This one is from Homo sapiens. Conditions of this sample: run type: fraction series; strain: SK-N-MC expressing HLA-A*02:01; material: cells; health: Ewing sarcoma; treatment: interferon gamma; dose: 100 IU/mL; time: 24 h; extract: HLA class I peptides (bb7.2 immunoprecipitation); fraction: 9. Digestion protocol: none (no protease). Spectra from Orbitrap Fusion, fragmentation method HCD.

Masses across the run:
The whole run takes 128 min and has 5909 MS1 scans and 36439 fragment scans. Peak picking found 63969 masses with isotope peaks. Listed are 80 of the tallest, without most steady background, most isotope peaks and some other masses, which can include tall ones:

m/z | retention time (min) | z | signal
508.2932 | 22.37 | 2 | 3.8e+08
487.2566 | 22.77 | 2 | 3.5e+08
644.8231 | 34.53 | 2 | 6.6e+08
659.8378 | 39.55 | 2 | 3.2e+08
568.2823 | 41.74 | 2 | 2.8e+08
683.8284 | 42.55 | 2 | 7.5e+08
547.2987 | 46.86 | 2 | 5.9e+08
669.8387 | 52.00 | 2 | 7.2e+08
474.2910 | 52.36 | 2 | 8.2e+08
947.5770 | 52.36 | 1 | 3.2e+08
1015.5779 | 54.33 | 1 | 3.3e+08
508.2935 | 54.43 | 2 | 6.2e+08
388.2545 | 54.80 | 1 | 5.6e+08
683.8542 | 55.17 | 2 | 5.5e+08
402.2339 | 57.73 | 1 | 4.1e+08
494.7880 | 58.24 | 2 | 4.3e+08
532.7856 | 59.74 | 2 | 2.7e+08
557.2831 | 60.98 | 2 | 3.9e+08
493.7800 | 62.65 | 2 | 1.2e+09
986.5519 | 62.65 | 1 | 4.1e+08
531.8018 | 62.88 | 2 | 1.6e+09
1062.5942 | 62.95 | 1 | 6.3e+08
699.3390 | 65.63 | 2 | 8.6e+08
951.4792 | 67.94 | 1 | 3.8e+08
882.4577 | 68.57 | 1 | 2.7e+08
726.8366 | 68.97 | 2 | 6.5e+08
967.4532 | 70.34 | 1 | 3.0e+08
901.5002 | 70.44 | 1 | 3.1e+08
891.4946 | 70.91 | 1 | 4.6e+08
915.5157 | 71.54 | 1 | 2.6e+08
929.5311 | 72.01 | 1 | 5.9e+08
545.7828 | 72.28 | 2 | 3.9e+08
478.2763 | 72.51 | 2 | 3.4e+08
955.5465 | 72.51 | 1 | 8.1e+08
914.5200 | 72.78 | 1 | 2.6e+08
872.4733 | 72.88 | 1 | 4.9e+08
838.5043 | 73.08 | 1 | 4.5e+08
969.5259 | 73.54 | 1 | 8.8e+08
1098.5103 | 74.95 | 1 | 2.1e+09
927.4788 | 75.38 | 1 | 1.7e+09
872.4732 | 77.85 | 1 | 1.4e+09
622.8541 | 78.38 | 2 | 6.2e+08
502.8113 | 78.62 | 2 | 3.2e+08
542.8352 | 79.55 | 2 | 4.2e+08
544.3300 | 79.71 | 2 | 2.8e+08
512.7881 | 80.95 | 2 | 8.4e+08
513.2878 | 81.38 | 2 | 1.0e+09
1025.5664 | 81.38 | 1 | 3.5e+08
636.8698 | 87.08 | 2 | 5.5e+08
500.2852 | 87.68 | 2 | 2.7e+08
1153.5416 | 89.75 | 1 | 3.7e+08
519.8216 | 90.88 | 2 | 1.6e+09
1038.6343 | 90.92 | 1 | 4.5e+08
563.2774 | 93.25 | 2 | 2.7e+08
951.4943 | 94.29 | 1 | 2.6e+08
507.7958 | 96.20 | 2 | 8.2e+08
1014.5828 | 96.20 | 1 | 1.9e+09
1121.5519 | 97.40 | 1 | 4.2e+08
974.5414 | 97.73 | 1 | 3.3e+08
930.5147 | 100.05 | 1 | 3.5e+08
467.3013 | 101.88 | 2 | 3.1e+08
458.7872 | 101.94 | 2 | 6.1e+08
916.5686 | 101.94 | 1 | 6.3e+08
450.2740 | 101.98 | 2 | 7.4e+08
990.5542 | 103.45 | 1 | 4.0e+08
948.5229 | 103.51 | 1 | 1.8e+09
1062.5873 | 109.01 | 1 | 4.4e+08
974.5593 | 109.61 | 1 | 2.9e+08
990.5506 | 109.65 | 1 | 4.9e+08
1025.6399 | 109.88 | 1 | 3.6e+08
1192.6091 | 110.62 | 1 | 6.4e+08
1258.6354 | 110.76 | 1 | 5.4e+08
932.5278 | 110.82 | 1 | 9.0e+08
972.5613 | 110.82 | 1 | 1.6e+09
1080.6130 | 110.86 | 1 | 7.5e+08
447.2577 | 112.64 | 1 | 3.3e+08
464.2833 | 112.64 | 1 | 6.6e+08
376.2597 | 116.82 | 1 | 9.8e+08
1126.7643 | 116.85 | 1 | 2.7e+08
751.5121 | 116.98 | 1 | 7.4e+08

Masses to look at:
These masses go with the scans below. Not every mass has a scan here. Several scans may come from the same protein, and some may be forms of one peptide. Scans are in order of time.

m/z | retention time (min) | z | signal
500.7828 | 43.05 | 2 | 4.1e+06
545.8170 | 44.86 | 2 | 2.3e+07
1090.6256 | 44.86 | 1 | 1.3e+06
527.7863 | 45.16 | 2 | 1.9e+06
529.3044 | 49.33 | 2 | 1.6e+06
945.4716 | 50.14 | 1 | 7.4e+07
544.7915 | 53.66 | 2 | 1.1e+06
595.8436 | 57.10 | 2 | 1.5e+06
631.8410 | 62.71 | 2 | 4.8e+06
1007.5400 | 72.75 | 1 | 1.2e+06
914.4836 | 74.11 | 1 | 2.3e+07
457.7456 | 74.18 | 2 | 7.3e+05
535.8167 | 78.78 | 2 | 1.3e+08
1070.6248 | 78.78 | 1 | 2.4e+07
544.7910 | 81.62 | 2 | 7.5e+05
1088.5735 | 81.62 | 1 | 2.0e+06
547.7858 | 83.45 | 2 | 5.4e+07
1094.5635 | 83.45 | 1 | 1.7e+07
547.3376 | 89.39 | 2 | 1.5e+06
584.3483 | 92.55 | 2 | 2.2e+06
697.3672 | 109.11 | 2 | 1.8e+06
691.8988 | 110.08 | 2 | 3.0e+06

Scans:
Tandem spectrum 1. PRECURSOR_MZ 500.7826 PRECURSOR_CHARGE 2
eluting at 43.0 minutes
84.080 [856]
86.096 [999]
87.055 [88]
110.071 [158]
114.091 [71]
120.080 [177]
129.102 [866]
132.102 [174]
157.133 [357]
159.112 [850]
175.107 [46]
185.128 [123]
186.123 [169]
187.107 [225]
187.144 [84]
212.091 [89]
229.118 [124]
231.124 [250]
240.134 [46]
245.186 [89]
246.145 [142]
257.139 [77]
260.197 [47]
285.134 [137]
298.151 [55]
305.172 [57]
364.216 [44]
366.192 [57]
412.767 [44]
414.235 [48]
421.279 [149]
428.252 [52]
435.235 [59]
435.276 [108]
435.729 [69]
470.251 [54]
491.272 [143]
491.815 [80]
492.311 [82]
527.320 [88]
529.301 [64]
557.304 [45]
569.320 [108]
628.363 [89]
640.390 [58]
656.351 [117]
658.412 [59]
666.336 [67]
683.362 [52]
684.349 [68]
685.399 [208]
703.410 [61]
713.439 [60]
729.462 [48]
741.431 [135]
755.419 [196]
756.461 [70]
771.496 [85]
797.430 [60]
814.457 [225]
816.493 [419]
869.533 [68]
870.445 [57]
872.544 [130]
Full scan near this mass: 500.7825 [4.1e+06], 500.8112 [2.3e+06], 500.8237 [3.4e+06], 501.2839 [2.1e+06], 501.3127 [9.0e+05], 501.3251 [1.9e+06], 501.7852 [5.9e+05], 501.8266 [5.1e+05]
What each peak is:
84.080	Imm-K-NH3
86.096	Imm-L/I
87.055	Imm-N
110.071	Imm-H
114.091	y1-H2O
120.080	Imm-F
132.102	y1
159.112	a2
187.107	b2
229.118	y2-NH3
246.145	y2
435.235	b8^2
470.251	int(GKHF)
491.272	b5-H2O
656.351	b6
755.419	b7
797.430	y7-NH3
814.457	y7
Rank 1: SVGKHFVNL (fairly confident)
From: 2-oxoglutarate and iron-dependent oxygenase domain-containing protein 3 (OGFOD3, Q6PK18)

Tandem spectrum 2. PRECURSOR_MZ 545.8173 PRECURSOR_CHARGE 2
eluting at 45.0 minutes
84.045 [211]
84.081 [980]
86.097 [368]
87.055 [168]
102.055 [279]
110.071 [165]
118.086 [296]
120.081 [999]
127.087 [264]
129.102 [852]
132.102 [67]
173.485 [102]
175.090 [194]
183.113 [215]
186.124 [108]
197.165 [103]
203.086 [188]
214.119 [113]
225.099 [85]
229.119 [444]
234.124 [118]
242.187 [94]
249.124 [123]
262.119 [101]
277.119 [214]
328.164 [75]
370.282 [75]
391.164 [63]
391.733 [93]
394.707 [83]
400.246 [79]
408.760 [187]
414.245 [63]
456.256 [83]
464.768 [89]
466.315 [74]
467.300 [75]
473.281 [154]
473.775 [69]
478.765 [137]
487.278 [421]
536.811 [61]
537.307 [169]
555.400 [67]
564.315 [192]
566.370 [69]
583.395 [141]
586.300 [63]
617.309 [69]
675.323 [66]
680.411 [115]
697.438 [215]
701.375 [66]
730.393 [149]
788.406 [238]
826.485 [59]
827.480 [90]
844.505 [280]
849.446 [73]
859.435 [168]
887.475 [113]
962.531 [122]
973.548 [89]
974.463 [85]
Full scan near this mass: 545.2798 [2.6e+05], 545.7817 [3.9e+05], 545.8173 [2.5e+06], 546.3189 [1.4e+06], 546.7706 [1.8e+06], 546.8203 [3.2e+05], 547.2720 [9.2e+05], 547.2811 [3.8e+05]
What each peak is:
84.045	Imm-E-H2O
84.081	Imm-K-NH3
86.097	Imm-L/I
87.055	Imm-N
102.055	Imm-E
118.086	y1
120.081	Imm-F
229.119	y2-H2O
242.187	b2
328.164	int(NVN)
370.282	b3
391.164	int(NFE)
414.245	b7-NH3^2
456.256	int(KNVN)
466.315	b4-H2O
467.300	b4-NH3
478.765	b8-NH3^2
487.278	b8^2
536.811	precursor-H2O^2
537.307	precursor-NH3^2
555.400	a5
566.370	b5-NH3
583.395	b5
680.411	b6-NH3
697.438	b6
827.480	b7-NH3
844.505	b7
849.446	y7
962.531	y8
973.548	b8
Rank 1: KLKNVNFEV (confident)
From: DNA polymerase kappa (POLK, Q9UBT6)

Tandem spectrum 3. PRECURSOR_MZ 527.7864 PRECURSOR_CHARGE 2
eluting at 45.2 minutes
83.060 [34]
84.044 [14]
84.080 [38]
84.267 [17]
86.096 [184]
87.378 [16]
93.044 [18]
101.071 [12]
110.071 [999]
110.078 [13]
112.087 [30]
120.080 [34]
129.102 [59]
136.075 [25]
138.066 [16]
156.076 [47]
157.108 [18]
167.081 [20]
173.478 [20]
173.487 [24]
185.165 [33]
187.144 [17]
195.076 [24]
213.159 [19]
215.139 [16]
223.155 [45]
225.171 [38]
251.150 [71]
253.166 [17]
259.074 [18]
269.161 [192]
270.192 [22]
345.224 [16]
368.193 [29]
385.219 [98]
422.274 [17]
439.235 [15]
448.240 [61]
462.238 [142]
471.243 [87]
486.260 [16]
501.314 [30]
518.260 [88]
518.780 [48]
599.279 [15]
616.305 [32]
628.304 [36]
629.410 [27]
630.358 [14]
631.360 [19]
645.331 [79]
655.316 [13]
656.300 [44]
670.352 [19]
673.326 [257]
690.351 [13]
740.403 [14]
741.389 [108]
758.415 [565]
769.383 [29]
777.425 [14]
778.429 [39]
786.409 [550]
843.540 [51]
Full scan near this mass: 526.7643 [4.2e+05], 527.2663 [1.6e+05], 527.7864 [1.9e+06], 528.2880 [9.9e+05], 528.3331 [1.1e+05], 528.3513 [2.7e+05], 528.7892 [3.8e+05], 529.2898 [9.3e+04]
What each peak is:
86.096	Imm-L/I
110.071	Imm-H
112.087	Imm-R-NH3
251.150	y2-H2O
253.166	b2-NH3
269.161	y2
270.192	b2
368.193	b3-NH3
385.219	b3
462.238	b9^2
518.780	precursor-H2O^2
599.279	b6-NH3
616.305	b6
645.331	a7
655.316	b7-H2O
656.300	b7-NH3
670.352	y7
673.326	b7
758.415	a8
769.383	b8-NH3
786.409	b8
Rank 1: RLDSSGGLHL (confident)
From: Neuralized-like protein 4 (NEURL4, Q96JN8)

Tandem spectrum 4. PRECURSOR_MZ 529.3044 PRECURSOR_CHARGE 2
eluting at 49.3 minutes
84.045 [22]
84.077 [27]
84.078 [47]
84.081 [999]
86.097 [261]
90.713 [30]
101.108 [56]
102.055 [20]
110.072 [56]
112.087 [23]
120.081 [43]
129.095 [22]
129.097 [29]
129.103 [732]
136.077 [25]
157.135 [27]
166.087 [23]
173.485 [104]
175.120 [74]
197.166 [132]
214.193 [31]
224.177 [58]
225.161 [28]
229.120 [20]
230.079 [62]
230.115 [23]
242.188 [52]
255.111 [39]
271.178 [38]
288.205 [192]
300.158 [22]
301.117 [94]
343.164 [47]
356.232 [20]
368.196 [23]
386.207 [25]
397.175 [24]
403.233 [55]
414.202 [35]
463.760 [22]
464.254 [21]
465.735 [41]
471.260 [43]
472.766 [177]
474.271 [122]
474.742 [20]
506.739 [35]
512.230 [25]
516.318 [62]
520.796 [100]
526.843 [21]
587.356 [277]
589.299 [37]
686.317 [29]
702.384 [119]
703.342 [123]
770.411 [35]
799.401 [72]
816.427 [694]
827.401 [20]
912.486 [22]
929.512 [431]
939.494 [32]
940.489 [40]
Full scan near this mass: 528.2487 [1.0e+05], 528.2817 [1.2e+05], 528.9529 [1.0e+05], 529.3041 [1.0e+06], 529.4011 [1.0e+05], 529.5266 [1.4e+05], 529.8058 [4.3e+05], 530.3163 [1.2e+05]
What each peak is:
84.081	Imm-K-NH3
86.097	Imm-L/I
101.108	a1
112.087	Imm-R-NH3
214.193	a2
224.177	b2-H2O
225.161	b2-NH3
229.120	int(LD)
230.079	int(ND)
242.188	b2
271.178	y2-NH3
288.205	y2
300.158	int(DAL)
301.117	int(NDA)
343.164	int(LND)
356.232	b3
386.207	y3-NH3
403.233	y3
414.202	int(LNDA)
463.760	b8^2
471.260	b4
516.318	y4
520.796	precursor-NH3^2
587.356	y5
702.384	y6
770.411	b7
799.401	y7-NH3
816.427	y7
912.486	y8-NH3
929.512	y8
Rank 1: KLNDALDRL (confident)
From: Dystonin (DST, Q03001) (or a close relative)

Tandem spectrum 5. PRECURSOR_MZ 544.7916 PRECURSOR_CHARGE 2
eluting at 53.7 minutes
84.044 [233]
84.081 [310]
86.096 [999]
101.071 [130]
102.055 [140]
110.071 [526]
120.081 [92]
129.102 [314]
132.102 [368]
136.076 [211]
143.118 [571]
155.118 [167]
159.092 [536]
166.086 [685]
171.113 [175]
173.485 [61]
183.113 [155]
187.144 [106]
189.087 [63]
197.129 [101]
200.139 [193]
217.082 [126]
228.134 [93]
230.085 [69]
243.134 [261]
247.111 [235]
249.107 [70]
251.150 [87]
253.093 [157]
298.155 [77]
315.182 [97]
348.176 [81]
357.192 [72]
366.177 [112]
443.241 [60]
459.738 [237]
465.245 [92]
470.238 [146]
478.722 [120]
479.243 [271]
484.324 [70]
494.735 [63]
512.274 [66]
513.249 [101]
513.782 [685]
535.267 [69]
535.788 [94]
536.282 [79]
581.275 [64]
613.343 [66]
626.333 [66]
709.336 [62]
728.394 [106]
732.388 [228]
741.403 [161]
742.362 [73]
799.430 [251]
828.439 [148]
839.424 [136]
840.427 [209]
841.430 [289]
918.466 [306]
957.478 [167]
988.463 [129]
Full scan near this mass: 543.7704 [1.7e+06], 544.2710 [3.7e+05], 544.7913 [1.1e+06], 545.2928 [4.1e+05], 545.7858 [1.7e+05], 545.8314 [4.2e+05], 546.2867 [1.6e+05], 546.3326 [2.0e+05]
What each peak is:
84.044	Imm-E-H2O
84.081	Imm-K-NH3
86.096	Imm-L/I
101.071	Imm-Q
102.055	Imm-E
132.102	y1
143.118	a2
159.092	Imm-W
171.113	b2
189.087	int(SE-CO)
217.082	int(SE)
243.134	y2-H2O
315.182	int(WK)
348.176	y3
357.192	b3
443.241	int(WKQ)
459.738	y7^2
470.238	b8-H2O^2
479.243	b8^2
535.788	precursor-H2O^2
536.282	precursor-NH3^2
613.343	b5
732.388	y6
741.403	b6
828.439	b7
918.466	y7
957.478	b8
Rank 1: GLWKQQSEL (confident)
From: Dystonin (DST, Q03001)

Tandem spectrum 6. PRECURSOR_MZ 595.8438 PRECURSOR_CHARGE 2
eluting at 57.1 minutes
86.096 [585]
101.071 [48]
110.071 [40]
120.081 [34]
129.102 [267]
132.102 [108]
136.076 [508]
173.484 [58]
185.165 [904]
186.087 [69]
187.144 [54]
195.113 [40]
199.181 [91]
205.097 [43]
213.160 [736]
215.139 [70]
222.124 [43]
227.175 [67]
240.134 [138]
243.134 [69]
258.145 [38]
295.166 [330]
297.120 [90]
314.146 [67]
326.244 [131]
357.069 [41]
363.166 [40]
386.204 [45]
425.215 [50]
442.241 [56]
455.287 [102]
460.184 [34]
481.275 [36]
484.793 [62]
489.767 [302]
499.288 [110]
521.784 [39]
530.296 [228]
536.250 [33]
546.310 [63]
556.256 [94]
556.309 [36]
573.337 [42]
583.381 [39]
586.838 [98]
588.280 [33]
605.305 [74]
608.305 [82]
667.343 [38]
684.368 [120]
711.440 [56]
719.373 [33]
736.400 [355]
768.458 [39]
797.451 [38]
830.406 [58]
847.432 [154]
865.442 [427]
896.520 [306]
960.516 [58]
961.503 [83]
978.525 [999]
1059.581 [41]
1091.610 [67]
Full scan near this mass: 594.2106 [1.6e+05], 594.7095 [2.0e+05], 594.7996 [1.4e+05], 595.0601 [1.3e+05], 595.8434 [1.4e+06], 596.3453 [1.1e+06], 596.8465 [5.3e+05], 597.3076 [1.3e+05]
What each peak is:
86.096	Imm-L/I
101.071	Imm-Q
132.102	y1
136.076	Imm-Y
185.165	a2
186.087	int(QG)
199.181	int(LL-CO)
213.160	b2
215.139	int(LE-CO)
227.175	int(LL)
240.134	int(EK-H2O)
243.134	int(LE)
258.145	int(EK)
295.166	y2
314.146	int(QGQ)
326.244	b3
386.204	int(EKQ)
442.241	int(KQGQ)
455.287	b4
489.767	y8^2
499.288	int(LEKQ)
521.784	b9-NH3^2
530.296	b9^2
546.310	y9^2
583.381	b5
586.838	precursor-H2O^2
608.305	y5
711.440	b6
719.373	y6-NH3
736.400	y6
768.458	b7
847.432	y7-H2O
865.442	y7
896.520	b8
960.516	y8-H2O
961.503	y8-NH3
978.525	y8
1059.581	b9
1091.610	y9
Rank 1: VLLEKQGQYL (confident)
From: Dystonin (DST, Q03001)

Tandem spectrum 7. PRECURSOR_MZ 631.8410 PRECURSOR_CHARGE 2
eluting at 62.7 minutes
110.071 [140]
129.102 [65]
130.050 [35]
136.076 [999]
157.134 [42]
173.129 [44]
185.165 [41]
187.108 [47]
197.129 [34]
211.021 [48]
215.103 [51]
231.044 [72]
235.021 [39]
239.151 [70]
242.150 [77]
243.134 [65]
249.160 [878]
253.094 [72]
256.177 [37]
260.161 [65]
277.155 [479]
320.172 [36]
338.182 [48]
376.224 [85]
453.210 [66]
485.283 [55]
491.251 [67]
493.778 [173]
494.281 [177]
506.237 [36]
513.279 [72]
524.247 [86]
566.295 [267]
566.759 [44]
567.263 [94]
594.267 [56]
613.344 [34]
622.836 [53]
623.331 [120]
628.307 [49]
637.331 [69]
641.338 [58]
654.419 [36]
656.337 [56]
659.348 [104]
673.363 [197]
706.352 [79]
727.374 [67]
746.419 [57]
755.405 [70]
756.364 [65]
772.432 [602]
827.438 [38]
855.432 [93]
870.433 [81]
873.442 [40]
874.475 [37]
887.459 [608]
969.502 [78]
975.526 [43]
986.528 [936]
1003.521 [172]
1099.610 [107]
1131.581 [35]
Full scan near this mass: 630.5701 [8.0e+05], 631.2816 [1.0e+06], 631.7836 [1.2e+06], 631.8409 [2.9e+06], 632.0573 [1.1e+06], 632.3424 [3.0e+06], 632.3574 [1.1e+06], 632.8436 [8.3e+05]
What each peak is:
136.076	Imm-Y
187.108	int(VD-CO)
215.103	int(VD)
242.150	y2-H2O
243.134	y2-NH3
249.160	a2
256.177	int(VR)
260.161	y2
277.155	b2
376.224	b3
491.251	b4
513.279	int(VRQE)
566.295	b9^2
622.836	precursor-H2O^2
623.331	precursor-NH3^2
656.337	y5-NH3
673.363	y5
746.419	b6
755.405	y6-NH3
772.432	y6
870.433	y7-NH3
874.475	b7
887.459	y7
969.502	y8-NH3
975.526	a8
986.528	y8
1003.521	b8
1099.610	y9
1131.581	b9
Rank 1: YLVDVRQEQL (confident)
From: Dynein axonemal assembly factor 3 (DNAAF3, Q8N9W5)

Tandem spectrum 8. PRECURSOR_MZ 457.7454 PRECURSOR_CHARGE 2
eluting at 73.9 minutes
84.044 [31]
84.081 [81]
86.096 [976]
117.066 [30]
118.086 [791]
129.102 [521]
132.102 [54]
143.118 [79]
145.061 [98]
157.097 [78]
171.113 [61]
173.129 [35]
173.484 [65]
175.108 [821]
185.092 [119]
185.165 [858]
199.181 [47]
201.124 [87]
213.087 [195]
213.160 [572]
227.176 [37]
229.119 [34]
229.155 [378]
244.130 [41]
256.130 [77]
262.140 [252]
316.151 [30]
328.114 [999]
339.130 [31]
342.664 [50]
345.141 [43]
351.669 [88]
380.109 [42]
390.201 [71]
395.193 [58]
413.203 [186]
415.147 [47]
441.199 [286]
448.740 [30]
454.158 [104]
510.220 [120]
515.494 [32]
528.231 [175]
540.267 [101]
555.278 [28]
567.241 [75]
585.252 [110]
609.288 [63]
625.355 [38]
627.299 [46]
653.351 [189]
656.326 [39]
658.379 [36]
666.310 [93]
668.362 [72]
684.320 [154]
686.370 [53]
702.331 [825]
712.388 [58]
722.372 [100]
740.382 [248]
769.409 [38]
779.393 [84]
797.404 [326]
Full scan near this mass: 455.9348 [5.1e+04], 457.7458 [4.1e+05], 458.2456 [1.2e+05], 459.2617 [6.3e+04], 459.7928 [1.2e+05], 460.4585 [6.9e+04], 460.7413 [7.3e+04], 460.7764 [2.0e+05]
What each peak is:
86.096	Imm-L/I
117.066	int(SG-CO)
118.086	y1
145.061	int(SG)
157.097	y2-H2O
173.129	int(LS-CO)
175.108	y2
185.092	int(PD-CO)
185.165	a2
201.124	int(LS)
213.087	int(PD)
213.160	b2
229.119	int(DL)
244.130	y3-H2O
262.140	y3
316.151	int(DLS)
328.114	int(PDD)
441.199	int(LPDD)
448.740	precursor-H2O^2
528.231	int(PDDLS)
540.267	b5
585.252	int(PDDLSG)
625.355	a6
653.351	b6
684.320	y7-H2O
702.331	y7
712.388	a7
722.372	b7-H2O
740.382	b7
769.409	a8
779.393	b8-H2O
797.404	b8
Rank 1: VLPDDLSGV (confident)
From: Guanine nucleotide-binding protein G(i) subunit alpha-2 (GNAI2, P04899)

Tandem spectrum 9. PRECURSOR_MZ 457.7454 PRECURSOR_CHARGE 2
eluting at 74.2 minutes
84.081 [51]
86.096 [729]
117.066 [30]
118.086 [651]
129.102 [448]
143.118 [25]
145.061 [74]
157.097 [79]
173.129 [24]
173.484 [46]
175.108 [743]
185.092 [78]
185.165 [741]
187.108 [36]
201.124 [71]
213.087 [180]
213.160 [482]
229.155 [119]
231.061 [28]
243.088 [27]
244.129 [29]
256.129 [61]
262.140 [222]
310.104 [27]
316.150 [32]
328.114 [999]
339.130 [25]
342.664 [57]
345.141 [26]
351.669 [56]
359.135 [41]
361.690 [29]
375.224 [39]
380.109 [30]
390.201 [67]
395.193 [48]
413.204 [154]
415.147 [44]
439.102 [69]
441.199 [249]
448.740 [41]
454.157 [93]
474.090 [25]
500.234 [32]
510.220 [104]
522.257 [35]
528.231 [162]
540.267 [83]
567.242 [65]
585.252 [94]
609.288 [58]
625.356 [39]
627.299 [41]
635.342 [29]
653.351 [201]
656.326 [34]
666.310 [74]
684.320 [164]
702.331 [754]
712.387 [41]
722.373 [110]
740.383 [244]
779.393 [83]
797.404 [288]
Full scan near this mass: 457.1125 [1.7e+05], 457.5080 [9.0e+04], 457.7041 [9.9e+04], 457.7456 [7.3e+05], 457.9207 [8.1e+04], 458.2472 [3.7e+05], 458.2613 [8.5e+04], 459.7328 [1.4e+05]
Same precursor as scan 8 and at about the same time. Recurring here: scan 8's b5, b6, b7, b8, y1, y2, y3 and y7.
What each peak is:
86.096	Imm-L/I
117.066	int(SG-CO)
118.086	y1
145.061	int(SG)
157.097	y2-H2O
173.129	int(LS-CO)
175.108	y2
185.092	int(PD-CO)
185.165	a2
201.124	int(LS)
213.087	int(PD)
213.160	b2
231.061	int(DD)
244.129	y3-H2O
262.140	y3
316.150	int(DLS)
328.114	int(PDD)
375.224	y4
441.199	int(LPDD)
448.740	precursor-H2O^2
522.257	b5-H2O
528.231	int(PDDLS)
540.267	b5
585.252	int(PDDLSG)
625.356	a6
635.342	b6-H2O
653.351	b6
684.320	y7-H2O
702.331	y7
712.387	a7
722.373	b7-H2O
740.383	b7
779.393	b8-H2O
797.404	b8
Rank 1: VLPDDLSGV (confident)
From: Guanine nucleotide-binding protein G(i) subunit alpha-2 (GNAI2, P04899)

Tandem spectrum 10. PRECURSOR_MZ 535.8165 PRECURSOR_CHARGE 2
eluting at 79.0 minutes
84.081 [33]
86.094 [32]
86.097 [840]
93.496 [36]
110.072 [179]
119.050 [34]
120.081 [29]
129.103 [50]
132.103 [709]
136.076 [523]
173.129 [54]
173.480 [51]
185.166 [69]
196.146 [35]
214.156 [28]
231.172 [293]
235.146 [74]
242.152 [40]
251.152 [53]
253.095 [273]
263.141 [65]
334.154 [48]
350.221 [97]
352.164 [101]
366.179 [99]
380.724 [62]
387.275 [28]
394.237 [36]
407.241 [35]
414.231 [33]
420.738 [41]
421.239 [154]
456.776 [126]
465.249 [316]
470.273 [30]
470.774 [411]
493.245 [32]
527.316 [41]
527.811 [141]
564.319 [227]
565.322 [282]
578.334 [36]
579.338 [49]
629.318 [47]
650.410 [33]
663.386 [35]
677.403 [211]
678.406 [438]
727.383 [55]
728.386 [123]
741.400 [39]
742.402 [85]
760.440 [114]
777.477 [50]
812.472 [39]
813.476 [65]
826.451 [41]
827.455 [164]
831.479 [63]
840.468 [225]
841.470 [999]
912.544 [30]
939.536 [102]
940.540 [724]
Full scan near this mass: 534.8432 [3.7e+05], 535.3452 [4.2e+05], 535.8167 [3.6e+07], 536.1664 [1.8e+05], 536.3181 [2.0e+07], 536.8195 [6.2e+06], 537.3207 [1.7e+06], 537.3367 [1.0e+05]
What each peak is:
86.097	Imm-L/I
110.072	Imm-H
132.103	y1
136.076	Imm-Y
185.166	a2
231.172	y2
235.146	int(YV-CO)
251.152	int(LH)
253.095	int(HD)
263.141	int(YV)
350.221	b3
352.164	int(HDV)
366.179	int(LHD)
394.237	y3
420.738	b7^2
465.249	b4
470.273	b8^2
564.319	b5
677.403	b6
812.472	a7
840.468	b7
939.536	b8
Rank 1: VLHDVIYVI (confident)
From: Kelch-like protein 23 (KLHL23, Q8NBE8)

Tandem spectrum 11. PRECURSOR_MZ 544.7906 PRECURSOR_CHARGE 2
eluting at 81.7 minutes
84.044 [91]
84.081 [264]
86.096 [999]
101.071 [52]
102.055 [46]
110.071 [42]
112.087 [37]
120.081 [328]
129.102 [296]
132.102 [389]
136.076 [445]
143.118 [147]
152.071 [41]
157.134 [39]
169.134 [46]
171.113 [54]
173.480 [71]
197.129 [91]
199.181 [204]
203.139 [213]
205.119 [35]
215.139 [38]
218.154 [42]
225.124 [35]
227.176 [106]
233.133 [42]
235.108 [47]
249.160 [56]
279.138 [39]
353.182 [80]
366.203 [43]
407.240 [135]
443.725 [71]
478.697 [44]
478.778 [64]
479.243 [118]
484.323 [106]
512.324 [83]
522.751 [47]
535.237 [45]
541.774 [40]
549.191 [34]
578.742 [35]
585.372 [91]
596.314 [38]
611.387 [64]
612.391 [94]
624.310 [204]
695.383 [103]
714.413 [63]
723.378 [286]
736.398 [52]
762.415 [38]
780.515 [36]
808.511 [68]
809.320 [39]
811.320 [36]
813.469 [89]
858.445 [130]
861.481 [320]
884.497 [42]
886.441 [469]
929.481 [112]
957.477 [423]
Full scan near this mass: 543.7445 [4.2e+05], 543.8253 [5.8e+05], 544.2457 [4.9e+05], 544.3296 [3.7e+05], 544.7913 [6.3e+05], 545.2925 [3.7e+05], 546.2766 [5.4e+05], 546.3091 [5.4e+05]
What each peak is:
84.044	a1
86.096	Imm-L/I
101.071	Imm-Q
112.087	Imm-R-NH3
132.102	y1
136.076	Imm-Y
197.129	a2
203.139	y2
225.124	b2
235.108	int(YA)
353.182	b3
366.203	y3
443.725	b7^2
479.243	b8^2
596.314	a5
624.310	b5
695.383	a6
723.378	b6
736.398	y6
858.445	a7
886.441	b7
929.481	a8
957.477	b8
Rank 1: [Gln->pyro-Glu]-QLQDRVYAL (confident)
From: Transmembrane and coiled-coil domain-containing protein 6 (TMCO6, Q96DC7)

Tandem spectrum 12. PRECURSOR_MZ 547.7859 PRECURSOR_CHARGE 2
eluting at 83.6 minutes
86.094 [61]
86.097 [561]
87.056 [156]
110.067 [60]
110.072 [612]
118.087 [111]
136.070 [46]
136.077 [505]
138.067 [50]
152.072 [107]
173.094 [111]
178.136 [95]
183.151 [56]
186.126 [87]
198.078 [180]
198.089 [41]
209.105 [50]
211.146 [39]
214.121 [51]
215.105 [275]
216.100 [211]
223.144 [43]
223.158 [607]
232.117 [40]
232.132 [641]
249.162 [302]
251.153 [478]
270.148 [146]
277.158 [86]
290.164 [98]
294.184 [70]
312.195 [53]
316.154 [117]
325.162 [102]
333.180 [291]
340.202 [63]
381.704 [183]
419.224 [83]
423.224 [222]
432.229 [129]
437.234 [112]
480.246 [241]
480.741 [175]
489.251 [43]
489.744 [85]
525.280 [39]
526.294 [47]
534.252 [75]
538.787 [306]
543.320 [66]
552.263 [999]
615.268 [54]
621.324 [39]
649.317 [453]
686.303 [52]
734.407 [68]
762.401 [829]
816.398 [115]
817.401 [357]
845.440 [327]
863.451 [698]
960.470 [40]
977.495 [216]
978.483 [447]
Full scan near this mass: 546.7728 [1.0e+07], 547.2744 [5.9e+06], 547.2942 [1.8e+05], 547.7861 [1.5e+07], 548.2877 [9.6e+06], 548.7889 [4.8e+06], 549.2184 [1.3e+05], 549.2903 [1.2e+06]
What each peak is:
86.097	Imm-L/I
87.056	Imm-N
110.072	Imm-H
118.087	y1
183.151	int(PL-CO)
198.089	int(TN-H2O)
211.146	int(PL)
214.121	y2-H2O
215.105	y2-NH3
216.100	int(TN)
223.158	a2
232.132	y2
251.153	b2
294.184	int(PLT-H2O)
312.195	int(PLT)
316.154	y3-NH3
325.162	b5^2
333.180	y3
381.704	b6^2
419.224	b3-H2O
423.224	b7-H2O^2
432.229	b7^2
437.234	b3
480.246	b8-H2O^2
480.741	b8-NH3^2
489.251	b8^2
526.294	y5-NH3
534.252	b4-H2O
538.787	precursor-H2O^2
543.320	y5
552.263	b4
621.324	a5
649.317	b5
734.407	a6
762.401	b6
845.440	b7-H2O
863.451	b7
960.470	b8-NH3
977.495	b8
Rank 1: HIWDPLTNV (confident)
From: Kelch-like protein 23 (KLHL23, Q8NBE8)

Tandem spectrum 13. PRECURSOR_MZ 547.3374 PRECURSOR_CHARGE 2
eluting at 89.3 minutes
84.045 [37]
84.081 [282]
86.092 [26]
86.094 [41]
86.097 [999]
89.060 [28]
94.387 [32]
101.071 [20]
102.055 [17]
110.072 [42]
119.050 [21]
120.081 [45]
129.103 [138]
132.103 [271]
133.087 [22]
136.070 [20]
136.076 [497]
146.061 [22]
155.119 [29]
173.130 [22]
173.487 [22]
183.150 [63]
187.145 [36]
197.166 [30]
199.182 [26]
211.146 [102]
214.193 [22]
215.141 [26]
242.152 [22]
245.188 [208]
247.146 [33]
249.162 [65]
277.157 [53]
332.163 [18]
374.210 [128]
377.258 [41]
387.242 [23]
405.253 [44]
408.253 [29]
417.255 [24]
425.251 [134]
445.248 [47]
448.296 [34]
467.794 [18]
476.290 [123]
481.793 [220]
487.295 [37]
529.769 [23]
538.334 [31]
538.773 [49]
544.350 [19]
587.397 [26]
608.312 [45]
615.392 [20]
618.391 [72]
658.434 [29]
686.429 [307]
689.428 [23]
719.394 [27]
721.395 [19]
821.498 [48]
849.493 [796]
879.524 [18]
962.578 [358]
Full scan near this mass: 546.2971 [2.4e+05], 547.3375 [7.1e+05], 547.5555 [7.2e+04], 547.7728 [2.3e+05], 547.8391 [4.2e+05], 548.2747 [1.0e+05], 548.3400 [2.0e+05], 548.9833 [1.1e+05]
What each peak is:
84.081	Imm-K-NH3
86.097	Imm-L/I
132.103	y1
136.076	Imm-Y
183.150	int(PL-CO)
211.146	int(PL)
214.193	a2
245.188	y2
249.162	int(IY-CO)
277.157	int(IY)
332.163	int(YAP)
374.210	int(PLY)
377.258	a3
387.242	b3-H2O
405.253	b3
408.253	y3
425.251	b7^2
445.248	int(IYAP)
448.296	a4
476.290	b4
481.793	b8^2
487.295	int(PLYL)
538.334	precursor-H2O^2
618.391	y5
658.434	a6
686.429	b6
689.428	y6
821.498	a7
849.493	b7
962.578	b8
Rank 1: KIYAPLYLI (confident)
From: Transmembrane protein 135 (TMEM135, Q86UB9)

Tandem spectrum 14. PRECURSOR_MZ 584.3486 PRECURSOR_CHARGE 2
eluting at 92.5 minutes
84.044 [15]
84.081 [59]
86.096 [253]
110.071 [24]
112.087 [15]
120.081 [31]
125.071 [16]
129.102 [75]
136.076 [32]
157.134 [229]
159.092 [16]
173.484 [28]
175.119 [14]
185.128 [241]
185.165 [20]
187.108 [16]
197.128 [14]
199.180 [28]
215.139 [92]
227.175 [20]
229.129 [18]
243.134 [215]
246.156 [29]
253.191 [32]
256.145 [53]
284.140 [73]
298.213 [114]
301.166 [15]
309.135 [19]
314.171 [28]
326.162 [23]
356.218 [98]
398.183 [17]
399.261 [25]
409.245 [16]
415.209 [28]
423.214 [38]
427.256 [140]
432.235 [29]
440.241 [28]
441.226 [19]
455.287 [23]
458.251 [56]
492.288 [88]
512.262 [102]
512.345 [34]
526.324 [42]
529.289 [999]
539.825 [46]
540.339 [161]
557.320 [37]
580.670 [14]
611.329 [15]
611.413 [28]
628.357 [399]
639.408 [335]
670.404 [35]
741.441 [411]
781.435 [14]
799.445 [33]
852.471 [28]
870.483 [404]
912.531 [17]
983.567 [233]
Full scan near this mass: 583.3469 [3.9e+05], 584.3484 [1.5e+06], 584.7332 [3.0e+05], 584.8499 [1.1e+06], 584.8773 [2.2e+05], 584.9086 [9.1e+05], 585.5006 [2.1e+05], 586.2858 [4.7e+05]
What each peak is:
84.044	Imm-E-H2O
86.096	Imm-L/I
112.087	Imm-R-NH3
157.134	a2
159.092	Imm-W
185.128	b2
197.128	int(VP)
199.180	int(LL-CO)
215.139	int(LE-CO)
227.175	int(LL)
229.129	y2-NH3
243.134	int(LE)
246.156	y2
256.145	int(PW-CO)
284.140	int(PW)
298.213	b3
356.218	int(LLE)
399.261	a4
409.245	b4-H2O
415.209	y3-NH3
427.256	b4
432.235	y3
440.241	int(PWR)
455.287	int(LELV)
492.288	y8^2
512.262	y4-NH3
512.345	a5
529.289	y4
539.825	b9^2
540.339	b5
611.329	y5-NH3
611.413	a6
628.357	y5
639.408	b6
741.441	y6
852.471	y7-H2O
870.483	y7
983.567	y8
Rank 1: ALLELVPWRA (confident)
From: Dystonin (DST, Q03001) (or a close relative)

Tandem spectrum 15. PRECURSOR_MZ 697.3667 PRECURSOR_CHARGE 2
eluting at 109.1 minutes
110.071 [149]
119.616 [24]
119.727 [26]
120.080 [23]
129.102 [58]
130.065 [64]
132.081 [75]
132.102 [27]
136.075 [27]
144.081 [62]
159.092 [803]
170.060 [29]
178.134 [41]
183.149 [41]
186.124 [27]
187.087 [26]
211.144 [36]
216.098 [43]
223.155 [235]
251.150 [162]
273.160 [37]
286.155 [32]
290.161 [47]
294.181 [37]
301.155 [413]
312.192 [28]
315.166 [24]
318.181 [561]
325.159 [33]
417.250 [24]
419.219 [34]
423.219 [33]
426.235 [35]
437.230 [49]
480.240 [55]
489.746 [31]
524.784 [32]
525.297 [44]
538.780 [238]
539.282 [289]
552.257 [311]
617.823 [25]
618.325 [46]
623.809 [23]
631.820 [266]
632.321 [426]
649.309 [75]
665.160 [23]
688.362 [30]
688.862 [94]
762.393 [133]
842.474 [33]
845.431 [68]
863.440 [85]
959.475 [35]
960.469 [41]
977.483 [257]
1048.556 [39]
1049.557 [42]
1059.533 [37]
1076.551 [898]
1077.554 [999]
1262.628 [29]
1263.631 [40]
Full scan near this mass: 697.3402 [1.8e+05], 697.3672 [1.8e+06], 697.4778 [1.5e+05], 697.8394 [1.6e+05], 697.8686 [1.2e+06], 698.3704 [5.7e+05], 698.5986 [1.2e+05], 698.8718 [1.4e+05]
Compared with scan 12, this peptide measures about 299.16 Da heavier. Recurring here: scan 12's b2, b3, b4, b5, b5^2, b6, b7 and b8. Shifted by that mass: that scan's y1 to 417.250 (y3 here), y5 to 842.474 (y7 here).
What each peak is:
110.071	Imm-H
132.102	y1
159.092	Imm-W
183.149	int(PL-CO)
211.144	int(PL)
216.098	int(TN)
223.155	a2
251.150	b2
286.155	int(VW)
294.181	int(PLT-H2O)
312.192	int(PLT)
315.166	int(TNV)
318.181	y2
325.159	b5^2
417.250	y3
419.219	b3-H2O
423.219	b7-H2O^2
426.235	int(PLTN)
437.230	b3
480.240	b8-H2O^2
538.780	b9^2
539.282	b9^2 iso1
552.257	b4
631.820	b10^2
649.309	b5
688.362	precursor-H2O^2
762.393	b6
842.474	y7
845.431	b7-H2O
863.440	b7
959.475	b8-H2O
977.483	b8
1048.556	a9
1049.557	a9 iso1
1059.533	b9-NH3
1076.551	b9
1077.554	b9 iso1
1262.628	b10
1263.631	b10 iso1
Rank 1: HIWDPLTNVWI (confident)
From: Kelch-like protein 23 (KLHL23, Q8NBE8)

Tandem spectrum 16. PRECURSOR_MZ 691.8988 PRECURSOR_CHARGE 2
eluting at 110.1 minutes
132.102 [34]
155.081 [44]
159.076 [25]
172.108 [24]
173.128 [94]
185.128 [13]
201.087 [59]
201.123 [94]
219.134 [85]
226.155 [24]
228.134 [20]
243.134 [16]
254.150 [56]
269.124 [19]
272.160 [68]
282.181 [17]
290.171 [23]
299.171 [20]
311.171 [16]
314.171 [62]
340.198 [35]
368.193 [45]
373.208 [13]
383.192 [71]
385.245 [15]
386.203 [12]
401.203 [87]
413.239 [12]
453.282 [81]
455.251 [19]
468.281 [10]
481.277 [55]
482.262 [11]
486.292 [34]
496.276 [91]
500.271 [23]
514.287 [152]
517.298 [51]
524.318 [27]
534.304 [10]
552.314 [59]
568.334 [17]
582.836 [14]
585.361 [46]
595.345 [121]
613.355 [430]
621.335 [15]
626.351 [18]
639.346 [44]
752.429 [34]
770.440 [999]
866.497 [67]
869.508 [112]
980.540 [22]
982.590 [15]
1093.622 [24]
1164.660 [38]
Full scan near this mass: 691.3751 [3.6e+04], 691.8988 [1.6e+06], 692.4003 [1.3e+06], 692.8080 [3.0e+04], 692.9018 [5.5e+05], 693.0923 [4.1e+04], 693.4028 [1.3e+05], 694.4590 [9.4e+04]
What each peak is: nothing assigned
Rank 1: unassigned

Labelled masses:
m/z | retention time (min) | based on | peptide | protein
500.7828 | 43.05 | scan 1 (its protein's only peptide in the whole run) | SVGKHFVNL | OGFOD3 (rests on one peptide)
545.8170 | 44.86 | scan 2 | KLKNVNFEV | POLK
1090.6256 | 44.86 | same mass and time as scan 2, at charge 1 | KLKNVNFEV | POLK
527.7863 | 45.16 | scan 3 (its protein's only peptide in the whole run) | RLDSSGGLHL | NEURL4 (rests on one peptide)
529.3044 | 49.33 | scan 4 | KLNDALDRL | DST (or a close relative)
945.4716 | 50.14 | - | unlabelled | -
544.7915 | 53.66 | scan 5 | GLWKQQSEL | DST
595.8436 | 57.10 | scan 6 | VLLEKQGQYL | DST
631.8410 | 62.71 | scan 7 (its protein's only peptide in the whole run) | YLVDVRQEQL | DNAAF3 (rests on one peptide)
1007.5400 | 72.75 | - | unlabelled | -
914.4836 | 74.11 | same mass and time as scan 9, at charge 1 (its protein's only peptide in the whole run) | VLPDDLSGV | GNAI2 (rests on one peptide)
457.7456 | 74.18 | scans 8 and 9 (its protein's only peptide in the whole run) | VLPDDLSGV | GNAI2 (rests on one peptide)
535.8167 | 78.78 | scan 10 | VLHDVIYVI | KLHL23
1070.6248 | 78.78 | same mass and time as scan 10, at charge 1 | VLHDVIYVI | KLHL23
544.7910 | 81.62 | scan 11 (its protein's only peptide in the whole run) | [Gln->pyro-Glu]-QLQDRVYAL | TMCO6 (rests on one peptide)
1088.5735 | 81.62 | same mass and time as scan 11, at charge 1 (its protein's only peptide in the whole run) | [Gln->pyro-Glu]-QLQDRVYAL | TMCO6 (rests on one peptide)
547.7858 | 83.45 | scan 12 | HIWDPLTNV | KLHL23
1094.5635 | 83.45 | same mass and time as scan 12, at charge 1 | HIWDPLTNV | KLHL23
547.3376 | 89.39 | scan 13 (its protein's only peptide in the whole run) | KIYAPLYLI | TMEM135 (rests on one peptide)
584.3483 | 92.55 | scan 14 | ALLELVPWRA | DST (or a close relative)
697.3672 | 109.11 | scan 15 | HIWDPLTNVWI | KLHL23
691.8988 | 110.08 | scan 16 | unlabelled | -

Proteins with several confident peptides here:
- Scans 4, 5, 6 and 14: 4 peptides of Dystonin (DST, Q03001). These scans cover residues 3876-3885, 5645-5653, 5785-5794 and 7165-7173 of its 7570 residues. 2 of the peptides could also come from a close relative.
- Scans 10, 12 and 15: 3 peptides of Kelch-like protein 23 (KLHL23, Q8NBE8). These scans cover residues 290-300 and 413-421 of its 558 residues.